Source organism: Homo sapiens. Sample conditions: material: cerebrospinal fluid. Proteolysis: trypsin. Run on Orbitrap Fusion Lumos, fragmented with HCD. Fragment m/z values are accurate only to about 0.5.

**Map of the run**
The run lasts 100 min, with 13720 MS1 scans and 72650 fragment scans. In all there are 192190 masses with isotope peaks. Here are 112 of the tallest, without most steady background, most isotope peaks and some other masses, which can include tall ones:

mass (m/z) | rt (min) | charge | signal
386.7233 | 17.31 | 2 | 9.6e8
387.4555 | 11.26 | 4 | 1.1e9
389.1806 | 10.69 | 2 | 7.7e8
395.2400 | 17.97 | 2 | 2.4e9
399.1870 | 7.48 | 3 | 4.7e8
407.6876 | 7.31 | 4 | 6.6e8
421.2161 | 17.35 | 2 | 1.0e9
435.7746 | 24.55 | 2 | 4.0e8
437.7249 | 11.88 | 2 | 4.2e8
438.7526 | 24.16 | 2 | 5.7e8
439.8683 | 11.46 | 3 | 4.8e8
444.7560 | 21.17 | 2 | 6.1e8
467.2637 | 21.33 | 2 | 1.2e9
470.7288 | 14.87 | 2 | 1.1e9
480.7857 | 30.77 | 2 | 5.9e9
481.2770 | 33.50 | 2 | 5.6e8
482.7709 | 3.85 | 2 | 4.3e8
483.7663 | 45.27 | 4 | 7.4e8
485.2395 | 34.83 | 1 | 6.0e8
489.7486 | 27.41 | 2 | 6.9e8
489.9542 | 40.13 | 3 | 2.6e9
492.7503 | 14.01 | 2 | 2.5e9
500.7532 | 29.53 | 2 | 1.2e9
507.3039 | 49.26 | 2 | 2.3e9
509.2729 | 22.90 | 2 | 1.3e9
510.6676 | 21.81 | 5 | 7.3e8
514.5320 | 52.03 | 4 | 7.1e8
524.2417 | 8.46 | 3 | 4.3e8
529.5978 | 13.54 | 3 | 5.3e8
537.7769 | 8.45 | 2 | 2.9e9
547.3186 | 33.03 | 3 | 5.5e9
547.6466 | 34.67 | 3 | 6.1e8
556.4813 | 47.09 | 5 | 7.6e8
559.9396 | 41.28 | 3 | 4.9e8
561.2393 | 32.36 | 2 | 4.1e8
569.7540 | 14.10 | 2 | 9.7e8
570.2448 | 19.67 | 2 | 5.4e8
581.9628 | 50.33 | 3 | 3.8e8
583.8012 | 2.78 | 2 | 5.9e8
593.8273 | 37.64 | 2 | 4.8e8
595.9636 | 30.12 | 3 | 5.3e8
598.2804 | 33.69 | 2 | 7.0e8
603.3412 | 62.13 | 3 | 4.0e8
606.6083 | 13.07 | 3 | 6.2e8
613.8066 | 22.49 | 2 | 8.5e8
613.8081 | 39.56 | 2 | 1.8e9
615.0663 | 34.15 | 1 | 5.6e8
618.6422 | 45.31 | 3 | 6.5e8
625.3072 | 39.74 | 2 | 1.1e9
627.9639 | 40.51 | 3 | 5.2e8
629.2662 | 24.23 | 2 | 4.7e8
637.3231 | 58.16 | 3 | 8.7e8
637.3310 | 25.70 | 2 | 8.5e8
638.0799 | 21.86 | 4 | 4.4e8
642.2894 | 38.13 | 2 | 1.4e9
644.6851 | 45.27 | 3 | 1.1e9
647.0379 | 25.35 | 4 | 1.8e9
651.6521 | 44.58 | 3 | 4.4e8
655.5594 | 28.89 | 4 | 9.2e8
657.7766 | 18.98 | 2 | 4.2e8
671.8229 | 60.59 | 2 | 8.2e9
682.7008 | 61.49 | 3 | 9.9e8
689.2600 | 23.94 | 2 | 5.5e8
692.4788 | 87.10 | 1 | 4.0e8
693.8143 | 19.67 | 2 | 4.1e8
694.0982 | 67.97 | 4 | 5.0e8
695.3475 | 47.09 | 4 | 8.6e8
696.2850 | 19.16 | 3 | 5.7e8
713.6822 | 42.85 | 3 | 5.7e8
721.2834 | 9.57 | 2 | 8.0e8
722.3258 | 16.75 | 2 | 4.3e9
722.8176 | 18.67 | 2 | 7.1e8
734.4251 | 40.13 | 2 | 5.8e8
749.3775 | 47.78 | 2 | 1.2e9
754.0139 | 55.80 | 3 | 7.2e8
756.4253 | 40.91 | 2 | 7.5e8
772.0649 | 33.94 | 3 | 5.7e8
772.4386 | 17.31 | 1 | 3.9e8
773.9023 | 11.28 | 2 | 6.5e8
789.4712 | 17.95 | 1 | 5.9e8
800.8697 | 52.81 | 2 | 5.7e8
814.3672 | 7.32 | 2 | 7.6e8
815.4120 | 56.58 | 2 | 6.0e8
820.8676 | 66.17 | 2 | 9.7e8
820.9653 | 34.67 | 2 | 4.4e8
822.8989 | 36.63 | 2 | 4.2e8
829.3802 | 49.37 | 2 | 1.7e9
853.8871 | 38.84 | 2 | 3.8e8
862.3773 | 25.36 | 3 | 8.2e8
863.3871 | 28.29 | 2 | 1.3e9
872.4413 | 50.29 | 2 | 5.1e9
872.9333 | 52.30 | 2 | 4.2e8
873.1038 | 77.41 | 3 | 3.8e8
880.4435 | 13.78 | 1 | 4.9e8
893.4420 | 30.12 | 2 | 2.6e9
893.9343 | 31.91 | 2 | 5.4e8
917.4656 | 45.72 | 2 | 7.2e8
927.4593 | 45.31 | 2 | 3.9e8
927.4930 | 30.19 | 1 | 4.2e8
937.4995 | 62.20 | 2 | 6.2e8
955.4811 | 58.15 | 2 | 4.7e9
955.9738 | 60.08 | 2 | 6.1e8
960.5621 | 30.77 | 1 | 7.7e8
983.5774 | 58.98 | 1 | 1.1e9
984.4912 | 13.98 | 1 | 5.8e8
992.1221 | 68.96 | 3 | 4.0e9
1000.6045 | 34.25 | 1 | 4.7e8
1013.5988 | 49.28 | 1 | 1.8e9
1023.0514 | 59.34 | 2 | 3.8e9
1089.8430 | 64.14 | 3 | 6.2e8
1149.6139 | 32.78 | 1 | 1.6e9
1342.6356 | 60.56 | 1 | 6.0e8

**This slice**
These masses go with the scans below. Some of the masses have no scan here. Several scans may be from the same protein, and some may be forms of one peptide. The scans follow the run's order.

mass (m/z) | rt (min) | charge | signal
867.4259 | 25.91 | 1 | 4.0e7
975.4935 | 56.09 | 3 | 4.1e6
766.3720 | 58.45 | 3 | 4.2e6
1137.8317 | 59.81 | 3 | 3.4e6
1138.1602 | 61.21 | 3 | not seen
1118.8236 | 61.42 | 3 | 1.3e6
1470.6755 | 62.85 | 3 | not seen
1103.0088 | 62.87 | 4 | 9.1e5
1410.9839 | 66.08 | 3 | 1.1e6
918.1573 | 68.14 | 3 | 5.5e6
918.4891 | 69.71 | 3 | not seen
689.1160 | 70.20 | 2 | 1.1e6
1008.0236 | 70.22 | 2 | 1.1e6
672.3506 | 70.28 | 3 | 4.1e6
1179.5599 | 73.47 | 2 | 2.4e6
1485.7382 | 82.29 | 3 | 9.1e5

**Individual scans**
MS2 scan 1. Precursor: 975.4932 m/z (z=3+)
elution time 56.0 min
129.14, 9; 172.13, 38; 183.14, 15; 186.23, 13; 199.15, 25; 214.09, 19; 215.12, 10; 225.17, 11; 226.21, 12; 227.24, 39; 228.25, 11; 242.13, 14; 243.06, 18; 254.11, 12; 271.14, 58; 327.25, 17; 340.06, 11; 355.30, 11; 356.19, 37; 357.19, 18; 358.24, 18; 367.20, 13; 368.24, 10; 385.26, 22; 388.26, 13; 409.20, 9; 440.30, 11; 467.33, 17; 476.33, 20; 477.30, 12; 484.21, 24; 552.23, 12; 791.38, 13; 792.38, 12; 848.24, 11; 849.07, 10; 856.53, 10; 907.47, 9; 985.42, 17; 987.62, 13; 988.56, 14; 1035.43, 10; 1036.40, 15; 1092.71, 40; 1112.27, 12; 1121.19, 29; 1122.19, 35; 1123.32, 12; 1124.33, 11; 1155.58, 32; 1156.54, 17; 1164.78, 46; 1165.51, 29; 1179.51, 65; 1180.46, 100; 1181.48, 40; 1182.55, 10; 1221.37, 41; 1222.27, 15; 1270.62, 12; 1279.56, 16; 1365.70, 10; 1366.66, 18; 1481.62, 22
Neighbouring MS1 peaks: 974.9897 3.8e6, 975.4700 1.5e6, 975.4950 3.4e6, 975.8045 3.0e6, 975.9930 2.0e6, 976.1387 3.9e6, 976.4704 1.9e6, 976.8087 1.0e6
Best match: no confident match

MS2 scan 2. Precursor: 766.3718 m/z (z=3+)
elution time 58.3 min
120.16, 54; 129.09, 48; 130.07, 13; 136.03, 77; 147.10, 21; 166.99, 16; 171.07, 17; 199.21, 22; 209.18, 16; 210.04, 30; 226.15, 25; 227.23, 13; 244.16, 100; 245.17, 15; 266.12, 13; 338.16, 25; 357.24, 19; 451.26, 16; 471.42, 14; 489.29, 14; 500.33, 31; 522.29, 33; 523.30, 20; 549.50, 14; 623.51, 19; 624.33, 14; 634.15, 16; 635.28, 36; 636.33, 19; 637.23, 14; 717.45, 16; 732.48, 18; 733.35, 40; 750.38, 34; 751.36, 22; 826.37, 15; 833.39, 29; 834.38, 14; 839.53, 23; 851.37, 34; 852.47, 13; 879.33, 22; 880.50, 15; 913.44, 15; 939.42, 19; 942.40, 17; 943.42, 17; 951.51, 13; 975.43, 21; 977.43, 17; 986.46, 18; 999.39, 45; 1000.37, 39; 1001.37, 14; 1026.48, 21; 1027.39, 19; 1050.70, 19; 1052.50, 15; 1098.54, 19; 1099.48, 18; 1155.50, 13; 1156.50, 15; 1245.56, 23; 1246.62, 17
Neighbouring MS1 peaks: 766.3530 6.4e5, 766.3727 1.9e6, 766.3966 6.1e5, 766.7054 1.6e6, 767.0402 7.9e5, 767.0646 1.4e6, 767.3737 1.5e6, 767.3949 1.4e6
Best match: AHQ[+0.9840]LAIDTYQEFEETYIPK, good
From: Chorionic somatomammotropin hormone 1 (CSH1, P0DML2) (or a close relative)
Fragment annotation:
120.16, 54 imm F; 129.09, 48 y(1)-H2O; 130.07, 13 unknown; 136.03, 77 imm Y; 147.10, 21 y(1); 166.99, 16 unknown; 171.07, 17 unknown; 199.21, 22 unknown; 209.18, 16 b(2); 210.04, 30 unknown; 226.15, 25 y(2)-H2O or b(4)^2+; 227.23, 13 unknown; 244.16, 100 y(2); 245.17, 15 unknown; 266.12, 13 unknown; 338.16, 25 b(3); 357.24, 19 y(3); 451.26, 16 b(4); 471.42, 14 unknown; 489.29, 14 unknown; 500.33, 31 unknown; 522.29, 33 b(5); 523.30, 20 unknown; 549.50, 14 unknown; 623.51, 19 unknown; 624.33, 14 unknown; 634.15, 16 unknown; 635.28, 36 b(6); 636.33, 19 unknown; 637.23, 14 unknown; 717.45, 16 unknown; 732.48, 18 unknown; 733.35, 40 b(7)-NH3 or y(6)-NH3; 750.38, 34 y(6) or b(7); 751.36, 22 unknown; 826.37, 15 unknown; 833.39, 29 b(8)-H2O; 834.38, 14 unknown; 839.53, 23 unknown; 851.37, 34 b(8); 852.47, 13 b(8) isotope; 879.33, 22 y(7) or y(14)-H2O^2+; 880.50, 15 unknown; 913.44, 15 unknown; 939.42, 19 unknown; 942.40, 17 unknown; 943.42, 17 unknown; 951.51, 13 unknown; 975.43, 21 unknown; 977.43, 17 unknown; 986.46, 18 unknown; 999.39, 45 unknown; 1000.37, 39 unknown; 1001.37, 14 unknown; 1026.48, 21 y(8); 1027.39, 19 unknown; 1050.70, 19 unknown; 1052.50, 15 unknown; 1098.54, 19 unknown; 1099.48, 18 unknown; 1155.50, 13 y(9); 1156.50, 15 unknown; 1245.56, 23 unknown; 1246.62, 17 unknown

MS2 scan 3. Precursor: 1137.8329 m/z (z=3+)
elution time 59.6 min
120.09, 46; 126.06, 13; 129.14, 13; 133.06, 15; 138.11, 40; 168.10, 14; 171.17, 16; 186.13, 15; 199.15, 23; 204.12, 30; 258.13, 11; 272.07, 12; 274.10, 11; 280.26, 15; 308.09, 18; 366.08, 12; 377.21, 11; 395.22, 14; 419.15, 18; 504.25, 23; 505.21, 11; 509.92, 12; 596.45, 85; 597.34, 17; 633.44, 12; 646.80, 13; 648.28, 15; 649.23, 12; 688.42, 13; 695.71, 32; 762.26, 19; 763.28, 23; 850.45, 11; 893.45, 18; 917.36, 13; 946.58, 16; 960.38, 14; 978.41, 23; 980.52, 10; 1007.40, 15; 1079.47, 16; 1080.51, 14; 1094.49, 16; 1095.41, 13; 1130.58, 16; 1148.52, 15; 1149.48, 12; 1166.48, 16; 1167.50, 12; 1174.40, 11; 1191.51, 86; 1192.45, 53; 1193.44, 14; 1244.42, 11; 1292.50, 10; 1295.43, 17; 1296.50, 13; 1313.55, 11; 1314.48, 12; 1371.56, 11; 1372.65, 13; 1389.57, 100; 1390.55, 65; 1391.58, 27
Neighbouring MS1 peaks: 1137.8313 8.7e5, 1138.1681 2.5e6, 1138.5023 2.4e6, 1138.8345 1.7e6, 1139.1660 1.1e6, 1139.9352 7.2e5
Best match: YSFLHDSQTSFC[+57.0215]FSDSIPTPSNMEETQQK, firm
From: Chorionic somatomammotropin hormone 1 (CSH1, P0DML2) (or a close relative)
Fragment annotation:
120.09, 46 imm F; 126.06, 13 unknown; 129.14, 13 unknown; 133.06, 15 unknown; 138.11, 40 y(2)^2+; 168.10, 14 unknown; 171.17, 16 unknown; 186.13, 15 unknown; 199.15, 23 unknown; 204.12, 30 unknown; 258.13, 11 y(2)-NH3; 272.07, 12 unknown; 274.10, 11 unknown; 280.26, 15 unknown; 308.09, 18 unknown; 366.08, 12 unknown; 377.21, 11 unknown; 395.22, 14 unknown; 419.15, 18 unknown; 504.25, 23 y(4); 505.21, 11 unknown; 509.92, 12 unknown; 596.45, 85 y(10)^2+; 597.34, 17 unknown; 633.44, 12 y(5); 646.80, 13 y(11)^2+; 648.28, 15 b(5); 649.23, 12 unknown; 688.42, 13 unknown; 695.71, 32 y(12)^2+; 762.26, 19 y(6); 763.28, 23 b(6); 850.45, 11 b(7); 893.45, 18 y(7); 917.36, 13 unknown; 946.58, 16 b(16)-H2O^2+; 960.38, 14 b(8)-H2O; 978.41, 23 b(8); 980.52, 10 unknown; 1007.40, 15 y(8); 1079.47, 16 b(9); 1080.51, 14 b(9) isotope; 1094.49, 16 y(9); 1095.41, 13 y(9) isotope; 1130.58, 16 unknown; 1148.52, 15 b(10)-H2O; 1149.48, 12 unknown; 1166.48, 16 b(10); 1167.50, 12 b(10) isotope; 1174.40, 11 unknown; 1191.51, 86 y(10); 1192.45, 53 y(10) isotope; 1193.44, 14 unknown; 1244.42, 11 unknown; 1292.50, 10 y(11); 1295.43, 17 unknown; 1296.50, 13 unknown; 1313.55, 11 b(11); 1314.48, 12 unknown; 1371.56, 11 y(12)-H2O; 1372.65, 13 unknown; 1389.57, 100 y(12); 1390.55, 65 y(12) isotope; 1391.58, 27 unknown

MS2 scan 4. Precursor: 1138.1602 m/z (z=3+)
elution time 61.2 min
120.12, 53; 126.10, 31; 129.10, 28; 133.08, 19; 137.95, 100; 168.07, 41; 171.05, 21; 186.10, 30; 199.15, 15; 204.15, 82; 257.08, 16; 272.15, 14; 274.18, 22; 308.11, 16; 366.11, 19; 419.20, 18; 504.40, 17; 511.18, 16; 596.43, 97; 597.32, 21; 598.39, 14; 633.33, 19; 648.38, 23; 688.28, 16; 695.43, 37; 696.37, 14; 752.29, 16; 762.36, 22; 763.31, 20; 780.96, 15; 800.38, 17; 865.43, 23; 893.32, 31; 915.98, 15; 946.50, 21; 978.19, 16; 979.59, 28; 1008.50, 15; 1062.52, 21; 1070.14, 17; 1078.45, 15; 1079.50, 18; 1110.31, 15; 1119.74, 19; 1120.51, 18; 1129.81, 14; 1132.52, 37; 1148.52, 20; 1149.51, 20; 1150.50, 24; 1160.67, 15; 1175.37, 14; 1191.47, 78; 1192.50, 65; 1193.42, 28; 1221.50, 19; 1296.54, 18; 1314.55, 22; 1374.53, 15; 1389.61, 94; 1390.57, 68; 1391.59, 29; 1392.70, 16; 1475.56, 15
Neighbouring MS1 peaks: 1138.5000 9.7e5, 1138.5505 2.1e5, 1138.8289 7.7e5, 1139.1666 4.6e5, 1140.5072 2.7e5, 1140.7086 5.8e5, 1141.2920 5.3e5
Compared with scan 3, the neutral mass is about 0.98 Da heavier. Shared peaks include scan 3's b(5), b(9), y(2)^2+, y(4), y(5), y(6) and y(7).
Best match: YSFLHDSQTSFC[+57.0215]FSDSIPTPSN[+0.9840]MEETQQK, tentative / YSFLHDSQ[+0.9840]TSFC[+57.0215]FSDSIPTPSNMEETQQK, speculative
These differ only in where the modification sits.
From: Chorionic somatomammotropin hormone 1 (CSH1, P0DML2) (or a close relative)
Fragment annotation (top candidate):
120.12, 53 imm F; 126.10, 31 b(2)^2+; 129.10, 28 y(1)-H2O; 133.08, 19 unknown; 137.95, 100 y(2)^2+; 168.07, 41 unknown; 171.05, 21 unknown; 186.10, 30 unknown; 199.15, 15 unknown; 204.15, 82 unknown; 257.08, 16 y(2)-H2O; 272.15, 14 unknown; 274.18, 22 unknown; 308.11, 16 unknown; 366.11, 19 unknown; 419.20, 18 unknown; 504.40, 17 y(4); 511.18, 16 b(4); 596.43, 97 unknown; 597.32, 21 unknown; 598.39, 14 unknown; 633.33, 19 y(5); 648.38, 23 b(5); 688.28, 16 unknown; 695.43, 37 unknown; 696.37, 14 unknown; 752.29, 16 unknown; 762.36, 22 y(6); 763.31, 20 unknown; 780.96, 15 unknown; 800.38, 17 unknown; 865.43, 23 unknown; 893.32, 31 y(7); 915.98, 15 unknown; 946.50, 21 b(16)-H2O^2+; 978.19, 16 unknown; 979.59, 28 unknown; 1008.50, 15 y(8); 1062.52, 21 b(9)-NH3; 1070.14, 17 unknown; 1078.45, 15 y(9)-NH3; 1079.50, 18 b(9); 1110.31, 15 unknown; 1119.74, 19 unknown; 1120.51, 18 unknown; 1129.81, 14 unknown; 1132.52, 37 precursor-H2O^3+; 1148.52, 20 b(10)-H2O; 1149.51, 20 b(10)-NH3; 1150.50, 24 b(20)-H2O^2+; 1160.67, 15 unknown; 1175.37, 14 unknown; 1191.47, 78 unknown; 1192.50, 65 y(10); 1193.42, 28 y(10) isotope; 1221.50, 19 unknown; 1296.54, 18 b(11)-NH3; 1314.55, 22 unknown; 1374.53, 15 unknown; 1389.61, 94 unknown; 1390.57, 68 unknown; 1391.59, 29 unknown; 1392.70, 16 unknown; 1475.56, 15 unknown

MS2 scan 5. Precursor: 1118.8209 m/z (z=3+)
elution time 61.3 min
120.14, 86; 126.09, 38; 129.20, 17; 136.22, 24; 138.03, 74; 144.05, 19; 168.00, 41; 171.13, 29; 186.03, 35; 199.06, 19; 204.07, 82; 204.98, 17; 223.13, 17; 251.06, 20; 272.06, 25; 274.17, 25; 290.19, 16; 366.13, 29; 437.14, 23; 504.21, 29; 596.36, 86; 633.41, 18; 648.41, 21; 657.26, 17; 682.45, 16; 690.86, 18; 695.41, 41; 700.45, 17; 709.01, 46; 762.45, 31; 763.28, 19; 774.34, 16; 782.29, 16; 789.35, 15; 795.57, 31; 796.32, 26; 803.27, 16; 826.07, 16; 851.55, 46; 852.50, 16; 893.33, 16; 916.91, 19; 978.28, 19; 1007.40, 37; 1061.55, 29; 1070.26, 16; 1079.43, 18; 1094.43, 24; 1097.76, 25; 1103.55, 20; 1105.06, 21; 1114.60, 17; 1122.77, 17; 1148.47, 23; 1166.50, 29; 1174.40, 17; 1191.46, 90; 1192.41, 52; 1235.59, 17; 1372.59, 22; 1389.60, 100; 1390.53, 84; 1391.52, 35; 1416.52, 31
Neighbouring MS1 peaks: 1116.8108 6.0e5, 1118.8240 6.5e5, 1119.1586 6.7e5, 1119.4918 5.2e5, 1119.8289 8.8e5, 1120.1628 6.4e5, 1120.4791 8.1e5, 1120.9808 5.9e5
Compared with scan 3, the neutral mass is about 57.04 Da lighter. Shared peaks include scan 3's y(6), y(7), y(8), y(9), y(10), y(10)^2+, y(12) and y(12)^2+.
Best match: YSFLHDSQTSFCFSDSIPTPSNMEETQQK, firm
From: Chorionic somatomammotropin hormone 1 (CSH1, P0DML2) (or a close relative)
Fragment annotation:
120.14, 86 imm F; 126.09, 38 b(2)^2+; 129.20, 17 unknown; 136.22, 24 unknown; 138.03, 74 y(2)^2+; 144.05, 19 unknown; 168.00, 41 unknown; 171.13, 29 unknown; 186.03, 35 unknown; 199.06, 19 unknown; 204.07, 82 unknown; 204.98, 17 unknown; 223.13, 17 a(2); 251.06, 20 b(2); 272.06, 25 unknown; 274.17, 25 unknown; 290.19, 16 unknown; 366.13, 29 unknown; 437.14, 23 unknown; 504.21, 29 y(4); 596.36, 86 y(10)^2+; 633.41, 18 y(5); 648.41, 21 b(5) or b(11)-H2O^2+; 657.26, 17 b(11)^2+; 682.45, 16 unknown; 690.86, 18 unknown; 695.41, 41 y(12)^2+; 700.45, 17 unknown; 709.01, 46 b(12)^2+; 762.45, 31 y(6); 763.28, 19 unknown; 774.34, 16 unknown; 782.29, 16 b(13)^2+; 789.35, 15 unknown; 795.57, 31 y(14)^2+; 796.32, 26 unknown; 803.27, 16 unknown; 826.07, 16 b(14)^2+; 851.55, 46 unknown; 852.50, 16 unknown; 893.33, 16 y(7); 916.91, 19 unknown; 978.28, 19 b(8); 1007.40, 37 y(8); 1061.55, 29 unknown; 1070.26, 16 unknown; 1079.43, 18 b(9); 1094.43, 24 y(9); 1097.76, 25 unknown; 1103.55, 20 unknown; 1105.06, 21 unknown; 1114.60, 17 unknown; 1122.77, 17 unknown; 1148.47, 23 b(10)-H2O; 1166.50, 29 b(10); 1174.40, 17 b(21)^2+ or y(10)-NH3; 1191.46, 90 y(10); 1192.41, 52 y(10) isotope; 1235.59, 17 unknown; 1372.59, 22 y(12)-NH3; 1389.60, 100 y(12); 1390.53, 84 y(12) isotope; 1391.52, 35 unknown; 1416.52, 31 b(12)

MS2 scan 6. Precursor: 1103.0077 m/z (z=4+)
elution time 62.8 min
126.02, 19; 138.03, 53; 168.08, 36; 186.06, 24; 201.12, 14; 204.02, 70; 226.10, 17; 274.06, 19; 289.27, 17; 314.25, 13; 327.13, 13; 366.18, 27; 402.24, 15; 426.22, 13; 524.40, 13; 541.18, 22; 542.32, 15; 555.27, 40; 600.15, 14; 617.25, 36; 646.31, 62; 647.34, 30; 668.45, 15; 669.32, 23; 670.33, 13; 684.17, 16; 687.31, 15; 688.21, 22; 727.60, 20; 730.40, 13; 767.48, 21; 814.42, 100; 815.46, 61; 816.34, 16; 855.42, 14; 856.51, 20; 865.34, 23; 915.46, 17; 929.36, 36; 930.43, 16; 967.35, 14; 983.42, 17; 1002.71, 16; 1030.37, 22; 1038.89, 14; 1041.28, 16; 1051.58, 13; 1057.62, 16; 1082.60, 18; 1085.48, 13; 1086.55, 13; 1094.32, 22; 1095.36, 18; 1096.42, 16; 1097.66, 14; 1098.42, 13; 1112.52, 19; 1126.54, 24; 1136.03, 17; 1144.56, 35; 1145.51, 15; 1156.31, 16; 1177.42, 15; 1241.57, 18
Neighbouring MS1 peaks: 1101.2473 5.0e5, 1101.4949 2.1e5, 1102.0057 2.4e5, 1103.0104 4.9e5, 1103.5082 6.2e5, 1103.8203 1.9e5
Best match: ASLSAQEPAQEELVAEEDQDPSELNPQTEESQDPAPFLNR, good
From: Tumor necrosis factor ligand superfamily member 12 (TNFSF12, O43508)
Fragment annotation:
126.02, 19 unknown; 138.03, 53 unknown; 168.08, 36 unknown; 186.06, 24 unknown; 201.12, 14 unknown; 204.02, 70 unknown; 226.10, 17 unknown; 274.06, 19 unknown; 289.27, 17 y(2); 314.25, 13 unknown; 327.13, 13 unknown; 366.18, 27 unknown; 402.24, 15 y(3); 426.22, 13 unknown; 524.40, 13 unknown; 541.18, 22 b(6)-NH3; 542.32, 15 unknown; 555.27, 40 unknown; 600.15, 14 unknown; 617.25, 36 unknown; 646.31, 62 y(5); 647.34, 30 y(5) isotope; 668.45, 15 unknown; 669.32, 23 b(7)-H2O; 670.33, 13 b(7)-H2O isotope; 684.17, 16 unknown; 687.31, 15 b(7); 688.21, 22 unknown; 727.60, 20 unknown; 730.40, 13 unknown; 767.48, 21 unknown; 814.42, 100 y(7); 815.46, 61 y(7) isotope; 816.34, 16 unknown; 855.42, 14 b(9); 856.51, 20 unknown; 865.34, 23 unknown; 915.46, 17 unknown; 929.36, 36 y(8); 930.43, 16 y(8) isotope; 967.35, 14 unknown; 983.42, 17 b(10); 1002.71, 16 unknown; 1030.37, 22 unknown; 1038.89, 14 unknown; 1041.28, 16 unknown; 1051.58, 13 unknown; 1057.62, 16 y(9); 1082.60, 18 unknown; 1085.48, 13 unknown; 1086.55, 13 unknown; 1094.32, 22 unknown; 1095.36, 18 unknown; 1096.42, 16 unknown; 1097.66, 14 unknown; 1098.42, 13 unknown; 1112.52, 19 b(11); 1126.54, 24 unknown; 1136.03, 17 unknown; 1144.56, 35 y(10); 1145.51, 15 y(10) isotope; 1156.31, 16 unknown; 1177.42, 15 unknown; 1241.57, 18 b(12)

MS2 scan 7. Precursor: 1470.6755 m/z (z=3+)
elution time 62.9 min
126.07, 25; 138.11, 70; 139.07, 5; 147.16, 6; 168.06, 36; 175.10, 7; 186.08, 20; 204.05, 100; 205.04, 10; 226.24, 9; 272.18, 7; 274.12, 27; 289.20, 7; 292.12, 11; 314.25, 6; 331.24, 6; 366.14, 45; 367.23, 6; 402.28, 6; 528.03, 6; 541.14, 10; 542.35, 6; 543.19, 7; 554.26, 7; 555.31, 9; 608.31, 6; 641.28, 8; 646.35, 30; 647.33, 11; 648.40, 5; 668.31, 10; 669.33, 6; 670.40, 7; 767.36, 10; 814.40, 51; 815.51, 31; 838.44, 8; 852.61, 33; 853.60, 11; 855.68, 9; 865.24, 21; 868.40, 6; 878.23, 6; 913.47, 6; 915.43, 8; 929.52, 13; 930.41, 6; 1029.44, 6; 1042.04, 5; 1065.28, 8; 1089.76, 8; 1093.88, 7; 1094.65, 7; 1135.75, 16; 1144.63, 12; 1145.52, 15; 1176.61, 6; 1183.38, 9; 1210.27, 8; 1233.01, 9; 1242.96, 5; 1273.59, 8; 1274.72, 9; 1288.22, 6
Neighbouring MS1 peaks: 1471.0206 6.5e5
Best match: ASLSAQEPAQEELVAEEDQDPSELNPQTEESQ[+0.9840]DPAPFLNR, tentative / ASLSAQEPAQEELVAEEDQDPSELN[+0.9840]PQTEESQDPAPFLNR, speculative / ASLSAQEPAQEELVAEEDQDPSELNPQ[+0.9840]TEESQDPAPFLNR, speculative / ASLSAQEPAQEELVAEEDQDPSELNPQTEESQDPAPFLNR isolated at M+1, speculative
Either deamidation, or the instrument picked a heavier isotope.
From: Tumor necrosis factor ligand superfamily member 12 (TNFSF12, O43508)
Fragment annotation (top candidate):
126.07, 25 unknown; 138.11, 70 unknown; 139.07, 5 unknown; 147.16, 6 unknown; 168.06, 36 unknown; 175.10, 7 y(1); 186.08, 20 unknown; 204.05, 100 unknown; 205.04, 10 unknown; 226.24, 9 unknown; 272.18, 7 b(3); 274.12, 27 unknown; 289.20, 7 y(2); 292.12, 11 unknown; 314.25, 6 unknown; 331.24, 6 a(4); 366.14, 45 unknown; 367.23, 6 unknown; 402.28, 6 y(3); 528.03, 6 unknown; 541.14, 10 unknown; 542.35, 6 unknown; 543.19, 7 unknown; 554.26, 7 unknown; 555.31, 9 unknown; 608.31, 6 unknown; 641.28, 8 unknown; 646.35, 30 y(5); 647.33, 11 y(5) isotope; 648.40, 5 unknown; 668.31, 10 unknown; 669.33, 6 unknown; 670.40, 7 unknown; 767.36, 10 b(8)-NH3; 814.40, 51 y(7); 815.51, 31 y(7) isotope; 838.44, 8 b(9)-NH3; 852.61, 33 unknown; 853.60, 11 unknown; 855.68, 9 unknown; 865.24, 21 unknown; 868.40, 6 unknown; 878.23, 6 unknown; 913.47, 6 unknown; 915.43, 8 unknown; 929.52, 13 y(8); 930.41, 6 y(8) isotope; 1029.44, 6 unknown; 1042.04, 5 unknown; 1065.28, 8 unknown; 1089.76, 8 unknown; 1093.88, 7 unknown; 1094.65, 7 unknown; 1135.75, 16 y(20)^2+; 1144.63, 12 unknown; 1145.52, 15 y(10); 1176.61, 6 unknown; 1183.38, 9 unknown; 1210.27, 8 unknown; 1233.01, 9 unknown; 1242.96, 5 unknown; 1273.59, 8 unknown; 1274.72, 9 y(11); 1288.22, 6 unknown

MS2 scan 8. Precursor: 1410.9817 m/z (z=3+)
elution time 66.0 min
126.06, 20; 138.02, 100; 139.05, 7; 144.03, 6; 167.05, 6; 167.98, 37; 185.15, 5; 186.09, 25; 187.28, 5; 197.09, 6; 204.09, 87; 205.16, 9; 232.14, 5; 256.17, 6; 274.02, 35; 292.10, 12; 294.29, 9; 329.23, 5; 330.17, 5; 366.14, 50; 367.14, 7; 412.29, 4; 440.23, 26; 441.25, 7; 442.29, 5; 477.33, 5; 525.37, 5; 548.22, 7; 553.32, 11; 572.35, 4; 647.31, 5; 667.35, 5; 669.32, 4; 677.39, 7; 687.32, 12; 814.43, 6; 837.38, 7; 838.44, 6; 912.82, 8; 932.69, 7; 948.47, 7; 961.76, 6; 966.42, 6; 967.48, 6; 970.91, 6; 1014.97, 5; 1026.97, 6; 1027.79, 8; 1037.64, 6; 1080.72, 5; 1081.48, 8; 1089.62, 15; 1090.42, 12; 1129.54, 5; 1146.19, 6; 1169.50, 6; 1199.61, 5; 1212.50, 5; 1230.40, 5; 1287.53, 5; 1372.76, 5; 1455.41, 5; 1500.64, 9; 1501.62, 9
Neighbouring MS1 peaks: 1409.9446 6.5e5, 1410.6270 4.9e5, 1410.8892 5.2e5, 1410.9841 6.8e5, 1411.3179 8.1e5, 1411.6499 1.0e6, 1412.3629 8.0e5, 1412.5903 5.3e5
Best match: KVDGSLSPQWTTAEPTLQIPSVSFEDEGTYEC[+57.0215]EAENSK isolated at M+1, fair / KVDGSLSPQWTTAEPTLQ[+0.9840]IPSVSFEDEGTYEC[+57.0215]EAENSK, speculative
Either deamidation, or the instrument picked a heavier isotope.
From: Contactin-2 (CNTN2, Q02246)
Fragment annotation (top candidate):
126.06, 20 unknown; 138.02, 100 unknown; 139.05, 7 unknown; 144.03, 6 unknown; 167.05, 6 unknown; 167.98, 37 unknown; 185.15, 5 unknown; 186.09, 25 unknown; 187.28, 5 unknown; 197.09, 6 unknown; 204.09, 87 unknown; 205.16, 9 unknown; 232.14, 5 unknown; 256.17, 6 unknown; 274.02, 35 unknown; 292.10, 12 unknown; 294.29, 9 unknown; 329.23, 5 unknown; 330.17, 5 unknown; 366.14, 50 unknown; 367.14, 7 unknown; 412.29, 4 unknown; 440.23, 26 unknown; 441.25, 7 unknown; 442.29, 5 unknown; 477.33, 5 y(4); 525.37, 5 unknown; 548.22, 7 y(5); 553.32, 11 unknown; 572.35, 4 a(6); 647.31, 5 unknown; 667.35, 5 unknown; 669.32, 4 b(7)-H2O; 677.39, 7 y(6); 687.32, 12 b(7); 814.43, 6 unknown; 837.38, 7 y(7); 838.44, 6 unknown; 912.82, 8 unknown; 932.69, 7 unknown; 948.47, 7 unknown; 961.76, 6 unknown; 966.42, 6 y(8); 967.48, 6 unknown; 970.91, 6 unknown; 1014.97, 5 unknown; 1026.97, 6 b(19)^2+; 1027.79, 8 unknown; 1037.64, 6 unknown; 1080.72, 5 unknown; 1081.48, 8 b(10)-NH3; 1089.62, 15 y(19)^2+; 1090.42, 12 unknown; 1129.54, 5 y(9); 1146.19, 6 y(20)^2+; 1169.50, 6 unknown; 1199.61, 5 b(11); 1212.50, 5 unknown; 1230.40, 5 y(10); 1287.53, 5 y(11); 1372.76, 5 unknown; 1455.41, 5 unknown; 1500.64, 9 b(14) or b(28)^2+; 1501.62, 9 unknown

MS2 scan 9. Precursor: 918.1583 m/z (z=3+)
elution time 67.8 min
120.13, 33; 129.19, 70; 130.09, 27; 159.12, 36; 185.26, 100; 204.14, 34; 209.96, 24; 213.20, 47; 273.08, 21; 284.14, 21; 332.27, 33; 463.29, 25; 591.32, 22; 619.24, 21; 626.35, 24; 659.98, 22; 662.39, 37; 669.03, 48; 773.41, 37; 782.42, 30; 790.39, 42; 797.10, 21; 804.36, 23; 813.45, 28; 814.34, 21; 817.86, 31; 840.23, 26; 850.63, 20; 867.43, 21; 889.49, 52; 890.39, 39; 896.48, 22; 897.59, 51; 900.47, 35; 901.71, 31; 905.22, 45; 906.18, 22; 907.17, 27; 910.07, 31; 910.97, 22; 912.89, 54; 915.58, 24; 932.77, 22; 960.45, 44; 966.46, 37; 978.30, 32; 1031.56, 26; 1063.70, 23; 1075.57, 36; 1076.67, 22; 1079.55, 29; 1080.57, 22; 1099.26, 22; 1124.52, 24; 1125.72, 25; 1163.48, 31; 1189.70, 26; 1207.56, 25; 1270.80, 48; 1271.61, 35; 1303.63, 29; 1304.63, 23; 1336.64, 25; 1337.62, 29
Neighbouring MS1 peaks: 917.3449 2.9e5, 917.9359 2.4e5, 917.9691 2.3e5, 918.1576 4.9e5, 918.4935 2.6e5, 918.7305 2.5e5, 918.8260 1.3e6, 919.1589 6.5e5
Best match: VLTGNPRLDLQEINNWVQAQMKGK, firm
From: Pigment epithelium-derived factor (SERPINF1, P36955)
Fragment annotation:
120.13, 33 unknown; 129.19, 70 y(1)-H2O; 130.09, 27 unknown; 159.12, 36 imm W; 185.26, 100 a(2); 204.14, 34 y(2); 209.96, 24 unknown; 213.20, 47 b(2); 273.08, 21 unknown; 284.14, 21 unknown; 332.27, 33 y(3); 463.29, 25 y(4); 591.32, 22 y(5); 619.24, 21 unknown; 626.35, 24 unknown; 659.98, 22 b(12)-H2O^2+; 662.39, 37 y(6); 669.03, 48 b(12)^2+; 773.41, 37 y(13)^2+; 782.42, 30 b(14)^2+; 790.39, 42 y(7); 797.10, 21 unknown; 804.36, 23 unknown; 813.45, 28 unknown; 814.34, 21 unknown; 817.86, 31 unknown; 840.23, 26 unknown; 850.63, 20 b(22)^3+; 867.43, 21 unknown; 889.49, 52 y(8); 890.39, 39 unknown; 896.48, 22 unknown; 897.59, 51 unknown; 900.47, 35 unknown; 901.71, 31 unknown; 905.22, 45 unknown; 906.18, 22 unknown; 907.17, 27 unknown; 910.07, 31 unknown; 910.97, 22 unknown; 912.89, 54 unknown; 915.58, 24 unknown; 932.77, 22 b(16)^2+; 960.45, 44 unknown; 966.46, 37 b(9); 978.30, 32 unknown; 1031.56, 26 unknown; 1063.70, 23 unknown; 1075.57, 36 y(9); 1076.67, 22 y(9) isotope; 1079.55, 29 b(10); 1080.57, 22 b(10) isotope; 1099.26, 22 unknown; 1124.52, 24 unknown; 1125.72, 25 y(19)-H2O^2+; 1163.48, 31 unknown; 1189.70, 26 y(10) or b(11)-H2O; 1207.56, 25 b(11); 1270.80, 48 y(22)^2+; 1271.61, 35 unknown; 1303.63, 29 y(11); 1304.63, 23 y(11) isotope; 1336.64, 25 b(12); 1337.62, 29 unknown

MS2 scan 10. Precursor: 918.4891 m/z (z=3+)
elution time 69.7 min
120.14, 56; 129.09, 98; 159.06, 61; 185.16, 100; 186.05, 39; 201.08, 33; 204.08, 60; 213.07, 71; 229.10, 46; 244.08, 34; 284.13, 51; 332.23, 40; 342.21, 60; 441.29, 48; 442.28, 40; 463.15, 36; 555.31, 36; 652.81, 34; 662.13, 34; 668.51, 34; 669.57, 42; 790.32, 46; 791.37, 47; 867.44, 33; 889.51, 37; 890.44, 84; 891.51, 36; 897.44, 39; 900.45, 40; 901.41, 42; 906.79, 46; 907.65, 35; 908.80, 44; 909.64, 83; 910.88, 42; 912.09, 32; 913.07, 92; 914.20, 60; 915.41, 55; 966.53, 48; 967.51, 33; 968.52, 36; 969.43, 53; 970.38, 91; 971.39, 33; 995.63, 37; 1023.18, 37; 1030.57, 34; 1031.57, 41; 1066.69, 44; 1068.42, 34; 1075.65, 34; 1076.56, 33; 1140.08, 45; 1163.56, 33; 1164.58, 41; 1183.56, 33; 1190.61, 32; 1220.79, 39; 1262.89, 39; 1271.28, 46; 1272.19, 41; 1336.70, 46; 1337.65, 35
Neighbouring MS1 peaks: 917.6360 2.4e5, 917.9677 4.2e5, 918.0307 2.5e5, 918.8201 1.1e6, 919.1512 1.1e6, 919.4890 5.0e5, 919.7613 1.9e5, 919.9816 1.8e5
Best match: VLTGNPRLDLQEINNWVQ[+0.9840]AQMKGK, tentative / VLTGNPRLDLQEINN[+0.9840]WVQAQMKGK, speculative / VLTGNPRLDLQEINNWVQAQ[+0.9840]MKGK, speculative / VLTGNPRLDLQEINNWVQAQMKGK isolated at M+1, speculative
From: Pigment epithelium-derived factor (SERPINF1, P36955)
Fragment annotation (top candidate):
120.14, 56 unknown; 129.09, 98 y(1)-H2O; 159.06, 61 imm W; 185.16, 100 a(2); 186.05, 39 unknown; 201.08, 33 unknown; 204.08, 60 y(2); 213.07, 71 b(2); 229.10, 46 unknown; 244.08, 34 unknown; 284.13, 51 unknown; 332.23, 40 y(3); 342.21, 60 unknown; 441.29, 48 unknown; 442.28, 40 unknown; 463.15, 36 y(4); 555.31, 36 unknown; 652.81, 34 unknown; 662.13, 34 unknown; 668.51, 34 unknown; 669.57, 42 unknown; 790.32, 46 unknown; 791.37, 47 y(7); 867.44, 33 unknown; 889.51, 37 unknown; 890.44, 84 y(8); 891.51, 36 y(8) isotope; 897.44, 39 unknown; 900.45, 40 unknown; 901.41, 42 unknown; 906.79, 46 unknown; 907.65, 35 unknown; 908.80, 44 unknown; 909.64, 83 unknown; 910.88, 42 unknown; 912.09, 32 unknown; 913.07, 92 unknown; 914.20, 60 unknown; 915.41, 55 unknown; 966.53, 48 b(9); 967.51, 33 b(9) isotope; 968.52, 36 unknown; 969.43, 53 unknown; 970.38, 91 unknown; 971.39, 33 unknown; 995.63, 37 unknown; 1023.18, 37 unknown; 1030.57, 34 unknown; 1031.57, 41 unknown; 1066.69, 44 unknown; 1068.42, 34 unknown; 1075.65, 34 unknown; 1076.56, 33 y(9); 1140.08, 45 unknown; 1163.56, 33 unknown; 1164.58, 41 unknown; 1183.56, 33 unknown; 1190.61, 32 y(10); 1220.79, 39 y(21)^2+; 1262.89, 39 unknown; 1271.28, 46 y(22)^2+; 1272.19, 41 unknown; 1336.70, 46 b(12); 1337.65, 35 b(12) isotope

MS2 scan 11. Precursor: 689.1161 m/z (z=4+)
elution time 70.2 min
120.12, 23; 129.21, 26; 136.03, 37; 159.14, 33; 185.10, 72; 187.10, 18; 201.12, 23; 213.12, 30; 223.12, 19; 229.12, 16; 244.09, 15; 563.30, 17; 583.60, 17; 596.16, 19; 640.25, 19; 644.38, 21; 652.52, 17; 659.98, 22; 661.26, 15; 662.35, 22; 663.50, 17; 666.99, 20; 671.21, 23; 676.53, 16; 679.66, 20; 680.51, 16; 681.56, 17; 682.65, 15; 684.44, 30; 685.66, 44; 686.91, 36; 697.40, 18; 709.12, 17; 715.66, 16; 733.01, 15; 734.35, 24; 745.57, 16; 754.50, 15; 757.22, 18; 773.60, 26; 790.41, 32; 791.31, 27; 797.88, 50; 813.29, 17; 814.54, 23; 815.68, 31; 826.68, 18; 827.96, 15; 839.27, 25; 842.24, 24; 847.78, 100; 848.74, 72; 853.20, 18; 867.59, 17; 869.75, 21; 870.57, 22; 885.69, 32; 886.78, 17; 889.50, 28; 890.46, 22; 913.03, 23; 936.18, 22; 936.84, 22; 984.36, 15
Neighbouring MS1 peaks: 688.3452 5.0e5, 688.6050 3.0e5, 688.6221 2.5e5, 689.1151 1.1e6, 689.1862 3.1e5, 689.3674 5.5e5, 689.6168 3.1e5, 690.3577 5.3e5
Best match: VLTGNPRLDLQ[+0.9840]EINNWVQAQMKGK, speculative / VLTGNPRLDLQEINNWVQ[+0.9840]AQMKGK, speculative / VLTGNPR[+0.9840]LDLQEINNWVQAQMKGK, speculative / VLTGN[+0.9840]PRLDLQEINNWVQAQMKGK, speculative
These differ only in where the modification sits.
From: Pigment epithelium-derived factor (SERPINF1, P36955), if the peptide is right
Fragment annotation (top candidate):
120.12, 23 unknown; 129.21, 26 unknown; 136.03, 37 unknown; 159.14, 33 imm W; 185.10, 72 a(2); 187.10, 18 y(2)-NH3; 201.12, 23 unknown; 213.12, 30 b(2); 223.12, 19 unknown; 229.12, 16 unknown; 244.09, 15 unknown; 563.30, 17 unknown; 583.60, 17 unknown; 596.16, 19 unknown; 640.25, 19 unknown; 644.38, 21 y(6)-H2O; 652.52, 17 y(11)^2+; 659.98, 22 unknown; 661.26, 15 unknown; 662.35, 22 y(6); 663.50, 17 unknown; 666.99, 20 unknown; 671.21, 23 unknown; 676.53, 16 unknown; 679.66, 20 unknown; 680.51, 16 unknown; 681.56, 17 unknown; 682.65, 15 unknown; 684.44, 30 unknown; 685.66, 44 unknown; 686.91, 36 unknown; 697.40, 18 unknown; 709.12, 17 y(12)^2+; 715.66, 16 unknown; 733.01, 15 unknown; 734.35, 24 unknown; 745.57, 16 unknown; 754.50, 15 unknown; 757.22, 18 unknown; 773.60, 26 y(13)^2+; 790.41, 32 y(7); 791.31, 27 unknown; 797.88, 50 unknown; 813.29, 17 unknown; 814.54, 23 unknown; 815.68, 31 unknown; 826.68, 18 unknown; 827.96, 15 unknown; 839.27, 25 unknown; 842.24, 24 unknown; 847.78, 100 y(22)^3+; 848.74, 72 unknown; 853.20, 18 unknown; 867.59, 17 unknown; 869.75, 21 unknown; 870.57, 22 unknown; 885.69, 32 y(23)^3+; 886.78, 17 unknown; 889.50, 28 y(8); 890.46, 22 unknown; 913.03, 23 unknown; 936.18, 22 unknown; 936.84, 22 unknown; 984.36, 15 unknown

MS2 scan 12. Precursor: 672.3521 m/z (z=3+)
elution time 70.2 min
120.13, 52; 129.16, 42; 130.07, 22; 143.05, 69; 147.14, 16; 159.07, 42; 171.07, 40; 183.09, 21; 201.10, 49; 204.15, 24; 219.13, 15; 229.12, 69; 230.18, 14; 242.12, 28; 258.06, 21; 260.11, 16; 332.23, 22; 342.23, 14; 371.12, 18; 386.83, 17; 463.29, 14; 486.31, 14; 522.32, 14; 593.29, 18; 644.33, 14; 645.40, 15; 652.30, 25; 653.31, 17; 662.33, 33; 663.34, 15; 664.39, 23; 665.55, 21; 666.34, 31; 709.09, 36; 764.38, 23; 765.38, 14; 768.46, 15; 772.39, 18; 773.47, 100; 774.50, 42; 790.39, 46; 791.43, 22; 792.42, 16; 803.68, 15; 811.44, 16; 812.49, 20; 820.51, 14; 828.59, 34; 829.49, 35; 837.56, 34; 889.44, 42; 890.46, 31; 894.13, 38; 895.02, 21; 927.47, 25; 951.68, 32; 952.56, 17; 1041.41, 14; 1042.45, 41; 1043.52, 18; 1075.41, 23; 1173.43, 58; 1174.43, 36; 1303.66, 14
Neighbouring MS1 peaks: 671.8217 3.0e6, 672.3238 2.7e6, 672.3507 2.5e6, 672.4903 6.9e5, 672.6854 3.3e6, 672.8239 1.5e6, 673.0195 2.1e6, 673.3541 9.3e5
Against scan 9, this peptide measures about 737.42 Da lighter. Recurring here: scan 9's y(3), y(4), y(6), y(7), y(8), y(9), y(11) and y(13)^2+. Shifted by that mass: that scan's b(9) to 229.12 (b(2) here), b(10) to 342.23 (b(3) here).
Best match: LDLQEINNWVQAQMKGK, firm
From: Pigment epithelium-derived factor (SERPINF1, P36955)
Fragment annotation:
120.13, 52 unknown; 129.16, 42 y(1)-H2O; 130.07, 22 unknown; 143.05, 69 unknown; 147.14, 16 y(1); 159.07, 42 imm W; 171.07, 40 unknown; 183.09, 21 unknown; 201.10, 49 a(2); 204.15, 24 y(2); 219.13, 15 unknown; 229.12, 69 b(2); 230.18, 14 unknown; 242.12, 28 unknown; 258.06, 21 unknown; 260.11, 16 unknown; 332.23, 22 y(3); 342.23, 14 b(3); 371.12, 18 unknown; 386.83, 17 unknown; 463.29, 14 y(4); 486.31, 14 unknown; 522.32, 14 unknown; 593.29, 18 unknown; 644.33, 14 y(6)-H2O; 645.40, 15 y(6)-NH3; 652.30, 25 y(11)^2+; 653.31, 17 unknown; 662.33, 33 y(6); 663.34, 15 y(6) isotope; 664.39, 23 unknown; 665.55, 21 unknown; 666.34, 31 precursor-H2O^3+; 709.09, 36 y(12)^2+; 764.38, 23 y(13)-H2O^2+; 765.38, 14 unknown; 768.46, 15 unknown; 772.39, 18 y(7)-H2O; 773.47, 100 y(13)^2+; 774.50, 42 unknown; 790.39, 46 y(7); 791.43, 22 y(7) isotope; 792.42, 16 unknown; 803.68, 15 unknown; 811.44, 16 unknown; 812.49, 20 unknown; 820.51, 14 unknown; 828.59, 34 unknown; 829.49, 35 unknown; 837.56, 34 y(14)^2+; 889.44, 42 y(8); 890.46, 31 unknown; 894.13, 38 y(15)^2+; 895.02, 21 unknown; 927.47, 25 unknown; 951.68, 32 y(16)^2+; 952.56, 17 unknown; 1041.41, 14 unknown; 1042.45, 41 unknown; 1043.52, 18 unknown; 1075.41, 23 y(9); 1173.43, 58 unknown; 1174.43, 36 unknown; 1303.66, 14 y(11)

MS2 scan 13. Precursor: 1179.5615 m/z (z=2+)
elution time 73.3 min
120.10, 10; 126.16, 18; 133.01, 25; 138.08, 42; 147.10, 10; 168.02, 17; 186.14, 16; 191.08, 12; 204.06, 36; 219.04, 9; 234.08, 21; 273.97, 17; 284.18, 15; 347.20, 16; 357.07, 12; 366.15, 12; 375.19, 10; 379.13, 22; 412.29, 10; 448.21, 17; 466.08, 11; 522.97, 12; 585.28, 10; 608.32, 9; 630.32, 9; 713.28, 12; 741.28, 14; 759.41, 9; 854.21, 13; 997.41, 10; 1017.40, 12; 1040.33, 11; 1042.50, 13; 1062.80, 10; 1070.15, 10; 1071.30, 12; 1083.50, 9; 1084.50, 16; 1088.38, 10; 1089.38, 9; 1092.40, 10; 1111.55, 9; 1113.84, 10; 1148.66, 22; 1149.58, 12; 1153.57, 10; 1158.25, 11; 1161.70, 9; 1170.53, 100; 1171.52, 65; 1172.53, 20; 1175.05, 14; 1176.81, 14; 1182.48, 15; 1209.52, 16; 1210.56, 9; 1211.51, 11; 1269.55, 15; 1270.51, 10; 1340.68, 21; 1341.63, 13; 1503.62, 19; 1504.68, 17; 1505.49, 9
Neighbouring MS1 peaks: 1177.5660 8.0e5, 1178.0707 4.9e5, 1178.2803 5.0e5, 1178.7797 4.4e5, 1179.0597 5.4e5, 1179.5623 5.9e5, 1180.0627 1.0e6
Best match: HNDNIM[+15.9949]LTKSGHMFHIDFGK, good
From: Phosphatidylinositol 3-kinase C2 domain-containing subunit gamma (PIK3C2G, O75747)
Fragment annotation:
120.10, 10 imm F; 126.16, 18 unknown; 133.01, 25 unknown; 138.08, 42 unknown; 147.10, 10 y(1); 168.02, 17 unknown; 186.14, 16 y(2)-H2O; 191.08, 12 unknown; 204.06, 36 y(2); 219.04, 9 unknown; 234.08, 21 b(2)-H2O; 273.97, 17 unknown; 284.18, 15 unknown; 347.20, 16 unknown; 357.07, 12 unknown; 366.15, 12 unknown; 375.19, 10 unknown; 379.13, 22 unknown; 412.29, 10 unknown; 448.21, 17 y(4)-H2O; 466.08, 11 y(4); 522.97, 12 unknown; 585.28, 10 unknown; 608.32, 9 unknown; 630.32, 9 unknown; 713.28, 12 a(6); 741.28, 14 b(6); 759.41, 9 unknown; 854.21, 13 b(7); 997.41, 10 unknown; 1017.40, 12 unknown; 1040.33, 11 unknown; 1042.50, 13 unknown; 1062.80, 10 unknown; 1070.15, 10 unknown; 1071.30, 12 unknown; 1083.50, 9 b(9); 1084.50, 16 unknown; 1088.38, 10 unknown; 1089.38, 9 unknown; 1092.40, 10 unknown; 1111.55, 9 unknown; 1113.84, 10 unknown; 1148.66, 22 unknown; 1149.58, 12 unknown; 1153.57, 10 b(10)-NH3; 1158.25, 11 unknown; 1161.70, 9 unknown; 1170.53, 100 unknown; 1171.52, 65 unknown; 1172.53, 20 unknown; 1175.05, 14 unknown; 1176.81, 14 unknown; 1182.48, 15 unknown; 1209.52, 16 b(11)-H2O; 1210.56, 9 unknown; 1211.51, 11 unknown; 1269.55, 15 unknown; 1270.51, 10 unknown; 1340.68, 21 unknown; 1341.63, 13 unknown; 1503.62, 19 unknown; 1504.68, 17 unknown; 1505.49, 9 unknown

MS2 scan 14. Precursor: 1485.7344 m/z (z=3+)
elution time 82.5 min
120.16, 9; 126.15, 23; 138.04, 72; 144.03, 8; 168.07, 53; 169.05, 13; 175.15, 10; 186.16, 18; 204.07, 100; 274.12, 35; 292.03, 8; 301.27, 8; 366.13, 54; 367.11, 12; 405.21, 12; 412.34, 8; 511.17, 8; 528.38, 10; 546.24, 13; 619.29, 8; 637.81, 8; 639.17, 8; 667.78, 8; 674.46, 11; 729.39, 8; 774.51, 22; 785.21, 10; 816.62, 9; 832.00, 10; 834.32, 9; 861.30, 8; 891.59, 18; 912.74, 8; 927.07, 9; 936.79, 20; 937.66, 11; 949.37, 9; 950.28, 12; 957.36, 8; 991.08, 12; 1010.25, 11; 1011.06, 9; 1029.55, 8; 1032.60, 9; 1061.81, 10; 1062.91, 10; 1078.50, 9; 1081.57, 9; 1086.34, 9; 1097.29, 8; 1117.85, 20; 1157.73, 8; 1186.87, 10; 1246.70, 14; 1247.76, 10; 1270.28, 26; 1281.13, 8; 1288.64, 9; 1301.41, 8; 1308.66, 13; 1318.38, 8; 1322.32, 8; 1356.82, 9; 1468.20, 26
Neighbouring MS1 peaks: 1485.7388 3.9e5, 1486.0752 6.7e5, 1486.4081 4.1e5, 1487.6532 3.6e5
Best match: AGFEWNEDGAGTTPSPGLQPAHLTFPLDYHLN[+0.9840]QPFIFVLR isolated at M+1, tentative / AGFEWNEDGAGTTPSPGLQPAHLTFPLDYHLNQ[+0.9840]PFIFVLR isolated at M+1, speculative
From: Pigment epithelium-derived factor (SERPINF1, P36955), if the peptide is right
Fragment annotation (top candidate):
120.16, 9 imm F; 126.15, 23 unknown; 138.04, 72 unknown; 144.03, 8 unknown; 168.07, 53 unknown; 169.05, 13 unknown; 175.15, 10 y(1); 186.16, 18 unknown; 204.07, 100 unknown; 274.12, 35 unknown; 292.03, 8 unknown; 301.27, 8 unknown; 366.13, 54 unknown; 367.11, 12 unknown; 405.21, 12 b(4); 412.34, 8 unknown; 511.17, 8 unknown; 528.38, 10 unknown; 546.24, 13 unknown; 619.29, 8 unknown; 637.81, 8 unknown; 639.17, 8 unknown; 667.78, 8 unknown; 674.46, 11 unknown; 729.39, 8 unknown; 774.51, 22 y(12)^2+; 785.21, 10 unknown; 816.62, 9 unknown; 832.00, 10 y(13)^2+; 834.32, 9 b(7); 861.30, 8 unknown; 891.59, 18 y(7); 912.74, 8 unknown; 927.07, 9 unknown; 936.79, 20 unknown; 937.66, 11 unknown; 949.37, 9 b(8); 950.28, 12 unknown; 957.36, 8 unknown; 991.08, 12 unknown; 1010.25, 11 unknown; 1011.06, 9 unknown; 1029.55, 8 unknown; 1032.60, 9 unknown; 1061.81, 10 unknown; 1062.91, 10 unknown; 1078.50, 9 unknown; 1081.57, 9 unknown; 1086.34, 9 unknown; 1097.29, 8 unknown; 1117.85, 20 y(18)^2+; 1157.73, 8 unknown; 1186.87, 10 unknown; 1246.70, 14 unknown; 1247.76, 10 unknown; 1270.28, 26 y(21)^2+ or b(35)^3+; 1281.13, 8 unknown; 1288.64, 9 unknown; 1301.41, 8 unknown; 1308.66, 13 a(13); 1318.38, 8 b(13)-H2O; 1322.32, 8 unknown; 1356.82, 9 b(37)^3+; 1468.20, 26 y(25)^2+

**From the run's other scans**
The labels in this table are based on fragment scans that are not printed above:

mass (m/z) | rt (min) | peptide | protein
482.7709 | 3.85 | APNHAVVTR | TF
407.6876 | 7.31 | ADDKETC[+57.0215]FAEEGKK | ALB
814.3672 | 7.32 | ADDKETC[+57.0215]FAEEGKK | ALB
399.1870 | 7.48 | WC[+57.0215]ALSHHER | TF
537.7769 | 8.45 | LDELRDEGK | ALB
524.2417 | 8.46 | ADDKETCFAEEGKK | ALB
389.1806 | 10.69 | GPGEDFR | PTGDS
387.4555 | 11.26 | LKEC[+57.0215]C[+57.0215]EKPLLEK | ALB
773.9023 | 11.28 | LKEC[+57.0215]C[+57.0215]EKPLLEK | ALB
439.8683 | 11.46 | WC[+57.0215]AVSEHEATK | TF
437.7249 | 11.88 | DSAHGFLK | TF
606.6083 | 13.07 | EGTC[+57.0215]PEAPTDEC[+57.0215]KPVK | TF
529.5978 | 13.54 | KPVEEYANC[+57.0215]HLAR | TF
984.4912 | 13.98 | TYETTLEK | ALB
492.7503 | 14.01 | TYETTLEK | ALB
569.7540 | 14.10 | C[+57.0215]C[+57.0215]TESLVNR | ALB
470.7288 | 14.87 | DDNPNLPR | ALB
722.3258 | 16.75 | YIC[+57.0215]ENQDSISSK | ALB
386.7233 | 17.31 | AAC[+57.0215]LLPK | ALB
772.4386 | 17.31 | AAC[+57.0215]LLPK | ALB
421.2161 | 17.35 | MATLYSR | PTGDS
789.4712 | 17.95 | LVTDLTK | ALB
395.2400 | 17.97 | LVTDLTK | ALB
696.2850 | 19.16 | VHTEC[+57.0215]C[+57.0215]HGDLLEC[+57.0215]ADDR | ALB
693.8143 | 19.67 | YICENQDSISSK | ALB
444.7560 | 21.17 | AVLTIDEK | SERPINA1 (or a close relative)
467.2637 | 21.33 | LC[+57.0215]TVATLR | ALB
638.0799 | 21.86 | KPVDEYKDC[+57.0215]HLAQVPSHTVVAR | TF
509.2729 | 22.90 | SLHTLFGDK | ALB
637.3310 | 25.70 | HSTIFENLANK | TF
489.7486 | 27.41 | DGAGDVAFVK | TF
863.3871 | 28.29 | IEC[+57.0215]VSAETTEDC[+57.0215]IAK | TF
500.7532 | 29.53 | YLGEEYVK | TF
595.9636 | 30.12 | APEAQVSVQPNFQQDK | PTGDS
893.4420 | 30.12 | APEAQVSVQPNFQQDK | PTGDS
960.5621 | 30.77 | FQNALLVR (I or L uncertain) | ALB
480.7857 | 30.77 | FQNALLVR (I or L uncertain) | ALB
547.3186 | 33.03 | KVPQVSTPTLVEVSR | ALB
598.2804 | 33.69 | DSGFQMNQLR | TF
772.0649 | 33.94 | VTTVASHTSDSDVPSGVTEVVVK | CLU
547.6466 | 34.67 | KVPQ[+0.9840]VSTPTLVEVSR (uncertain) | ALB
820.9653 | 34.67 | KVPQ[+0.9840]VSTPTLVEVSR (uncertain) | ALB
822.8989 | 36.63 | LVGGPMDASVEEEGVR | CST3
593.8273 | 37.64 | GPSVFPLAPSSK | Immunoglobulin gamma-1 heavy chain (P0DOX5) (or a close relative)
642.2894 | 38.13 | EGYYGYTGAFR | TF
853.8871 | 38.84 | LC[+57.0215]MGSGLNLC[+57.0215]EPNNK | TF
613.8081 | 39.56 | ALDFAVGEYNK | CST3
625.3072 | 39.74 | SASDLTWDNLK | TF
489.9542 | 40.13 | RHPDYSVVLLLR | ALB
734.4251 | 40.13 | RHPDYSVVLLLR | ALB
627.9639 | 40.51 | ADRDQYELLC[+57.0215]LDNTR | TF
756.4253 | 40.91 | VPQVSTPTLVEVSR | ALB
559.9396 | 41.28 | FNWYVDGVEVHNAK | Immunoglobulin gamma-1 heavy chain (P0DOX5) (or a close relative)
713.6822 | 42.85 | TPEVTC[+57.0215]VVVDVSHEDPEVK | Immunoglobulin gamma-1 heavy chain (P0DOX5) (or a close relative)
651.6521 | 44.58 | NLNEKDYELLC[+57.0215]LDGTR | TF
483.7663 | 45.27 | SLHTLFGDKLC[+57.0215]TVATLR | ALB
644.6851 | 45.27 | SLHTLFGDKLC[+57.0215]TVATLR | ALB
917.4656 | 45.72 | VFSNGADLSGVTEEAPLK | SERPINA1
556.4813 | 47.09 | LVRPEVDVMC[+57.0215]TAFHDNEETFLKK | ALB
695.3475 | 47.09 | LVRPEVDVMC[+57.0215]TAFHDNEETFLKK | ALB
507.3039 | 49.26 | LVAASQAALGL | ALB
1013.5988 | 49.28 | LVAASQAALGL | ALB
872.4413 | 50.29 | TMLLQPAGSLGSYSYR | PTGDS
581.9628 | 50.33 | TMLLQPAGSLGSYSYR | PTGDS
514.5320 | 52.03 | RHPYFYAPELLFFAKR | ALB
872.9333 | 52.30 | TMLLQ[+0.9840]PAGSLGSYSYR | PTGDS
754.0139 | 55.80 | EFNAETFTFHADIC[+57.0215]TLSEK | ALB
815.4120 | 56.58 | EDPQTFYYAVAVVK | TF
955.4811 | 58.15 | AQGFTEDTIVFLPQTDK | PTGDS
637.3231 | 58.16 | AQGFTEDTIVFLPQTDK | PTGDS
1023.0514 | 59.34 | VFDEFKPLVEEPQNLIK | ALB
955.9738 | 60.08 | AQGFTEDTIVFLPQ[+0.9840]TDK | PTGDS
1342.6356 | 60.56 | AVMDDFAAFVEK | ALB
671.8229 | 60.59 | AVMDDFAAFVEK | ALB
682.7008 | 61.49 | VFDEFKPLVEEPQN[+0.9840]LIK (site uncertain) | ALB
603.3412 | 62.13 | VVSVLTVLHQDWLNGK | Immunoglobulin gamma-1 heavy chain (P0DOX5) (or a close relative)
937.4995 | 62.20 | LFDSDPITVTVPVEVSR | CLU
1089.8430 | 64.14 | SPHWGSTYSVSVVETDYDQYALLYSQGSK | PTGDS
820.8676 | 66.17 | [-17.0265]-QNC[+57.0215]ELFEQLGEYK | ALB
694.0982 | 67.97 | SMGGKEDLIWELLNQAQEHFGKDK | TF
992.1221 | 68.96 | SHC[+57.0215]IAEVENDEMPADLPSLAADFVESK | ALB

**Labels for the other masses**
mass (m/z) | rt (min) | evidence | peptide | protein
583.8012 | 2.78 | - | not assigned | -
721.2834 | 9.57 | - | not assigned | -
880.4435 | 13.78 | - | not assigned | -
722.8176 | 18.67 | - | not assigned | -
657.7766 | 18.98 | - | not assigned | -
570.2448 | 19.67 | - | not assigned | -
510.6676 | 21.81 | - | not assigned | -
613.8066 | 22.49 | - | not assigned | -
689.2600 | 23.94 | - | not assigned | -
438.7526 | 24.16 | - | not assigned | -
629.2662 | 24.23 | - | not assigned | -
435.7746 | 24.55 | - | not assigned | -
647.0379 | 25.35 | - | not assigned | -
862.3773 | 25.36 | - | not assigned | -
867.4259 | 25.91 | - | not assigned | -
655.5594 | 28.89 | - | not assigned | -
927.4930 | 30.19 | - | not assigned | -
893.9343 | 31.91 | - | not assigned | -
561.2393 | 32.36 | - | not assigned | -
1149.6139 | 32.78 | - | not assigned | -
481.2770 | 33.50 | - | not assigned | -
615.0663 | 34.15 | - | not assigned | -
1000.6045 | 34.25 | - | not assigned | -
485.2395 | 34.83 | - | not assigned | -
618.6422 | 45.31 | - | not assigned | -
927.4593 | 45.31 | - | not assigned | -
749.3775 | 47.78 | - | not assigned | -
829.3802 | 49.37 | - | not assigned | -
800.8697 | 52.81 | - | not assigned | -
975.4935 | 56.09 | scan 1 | not assigned | -
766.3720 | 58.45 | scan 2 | AHQ[+0.9840]LAIDTYQEFEETYIPK | CSH1 (or a close relative)
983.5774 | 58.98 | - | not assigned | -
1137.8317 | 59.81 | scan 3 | YSFLHDSQTSFC[+57.0215]FSDSIPTPSNMEETQQK | CSH1 (or a close relative)
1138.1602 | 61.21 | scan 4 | YSFLHDSQTSFC[+57.0215]FSDSIPTPSN[+0.9840]MEETQQK (site uncertain) | CSH1 (or a close relative)
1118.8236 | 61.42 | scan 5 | YSFLHDSQTSFCFSDSIPTPSNMEETQQK | CSH1 (or a close relative)
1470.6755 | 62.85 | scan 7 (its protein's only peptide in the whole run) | ASLSAQEPAQEELVAEEDQDPSELNPQTEESQ[+0.9840]DPAPFLNR (uncertain) | TNFSF12 (rests on one peptide)
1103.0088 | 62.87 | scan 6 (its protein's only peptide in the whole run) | ASLSAQEPAQEELVAEEDQDPSELNPQTEESQDPAPFLNR | TNFSF12 (rests on one peptide)
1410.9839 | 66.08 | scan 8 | KVDGSLSPQWTTAEPTLQIPSVSFEDEGTYEC[+57.0215]EAENSK isolated at M+1 (uncertain) | CNTN2
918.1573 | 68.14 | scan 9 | VLTGNPRLDLQEINNWVQAQMKGK | SERPINF1
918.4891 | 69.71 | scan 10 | VLTGNPRLDLQEINNWVQ[+0.9840]AQMKGK (modification uncertain) | SERPINF1
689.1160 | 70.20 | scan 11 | VLTGNPRLDLQ[+0.9840]EINNWVQAQMKGK (only a guess) | SERPINF1, if the peptide is right
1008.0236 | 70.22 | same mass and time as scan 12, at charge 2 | LDLQEINNWVQAQMKGK | SERPINF1
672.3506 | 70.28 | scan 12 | LDLQEINNWVQAQMKGK | SERPINF1
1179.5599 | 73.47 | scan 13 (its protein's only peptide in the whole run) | HNDNIM[+15.9949]LTKSGHMFHIDFGK | PIK3C2G (rests on one peptide)
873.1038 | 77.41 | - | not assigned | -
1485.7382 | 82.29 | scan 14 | AGFEWNEDGAGTTPSPGLQPAHLTFPLDYHLN[+0.9840]QPFIFVLR isolated at M+1 (uncertain) | SERPINF1, if the peptide is right
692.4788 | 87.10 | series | probably an ethoxylated polymer, one of a series 44.026 Da apart in neutral mass | -

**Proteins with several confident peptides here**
- Scans 2, 3, 4 and 5: 2 peptides of Chorionic somatomammotropin hormone 1 (CSH1, P0DML2). These scans cover residues 46-64 and 68-96 of its 217 residues. Each could also come from a close relative.
- Scans 9, 10 and 12: 2 peptides of Pigment epithelium-derived factor (SERPINF1, P36955). These scans cover residues 168-191 of its 418 residues. Scans 11 and 14 may belong here too.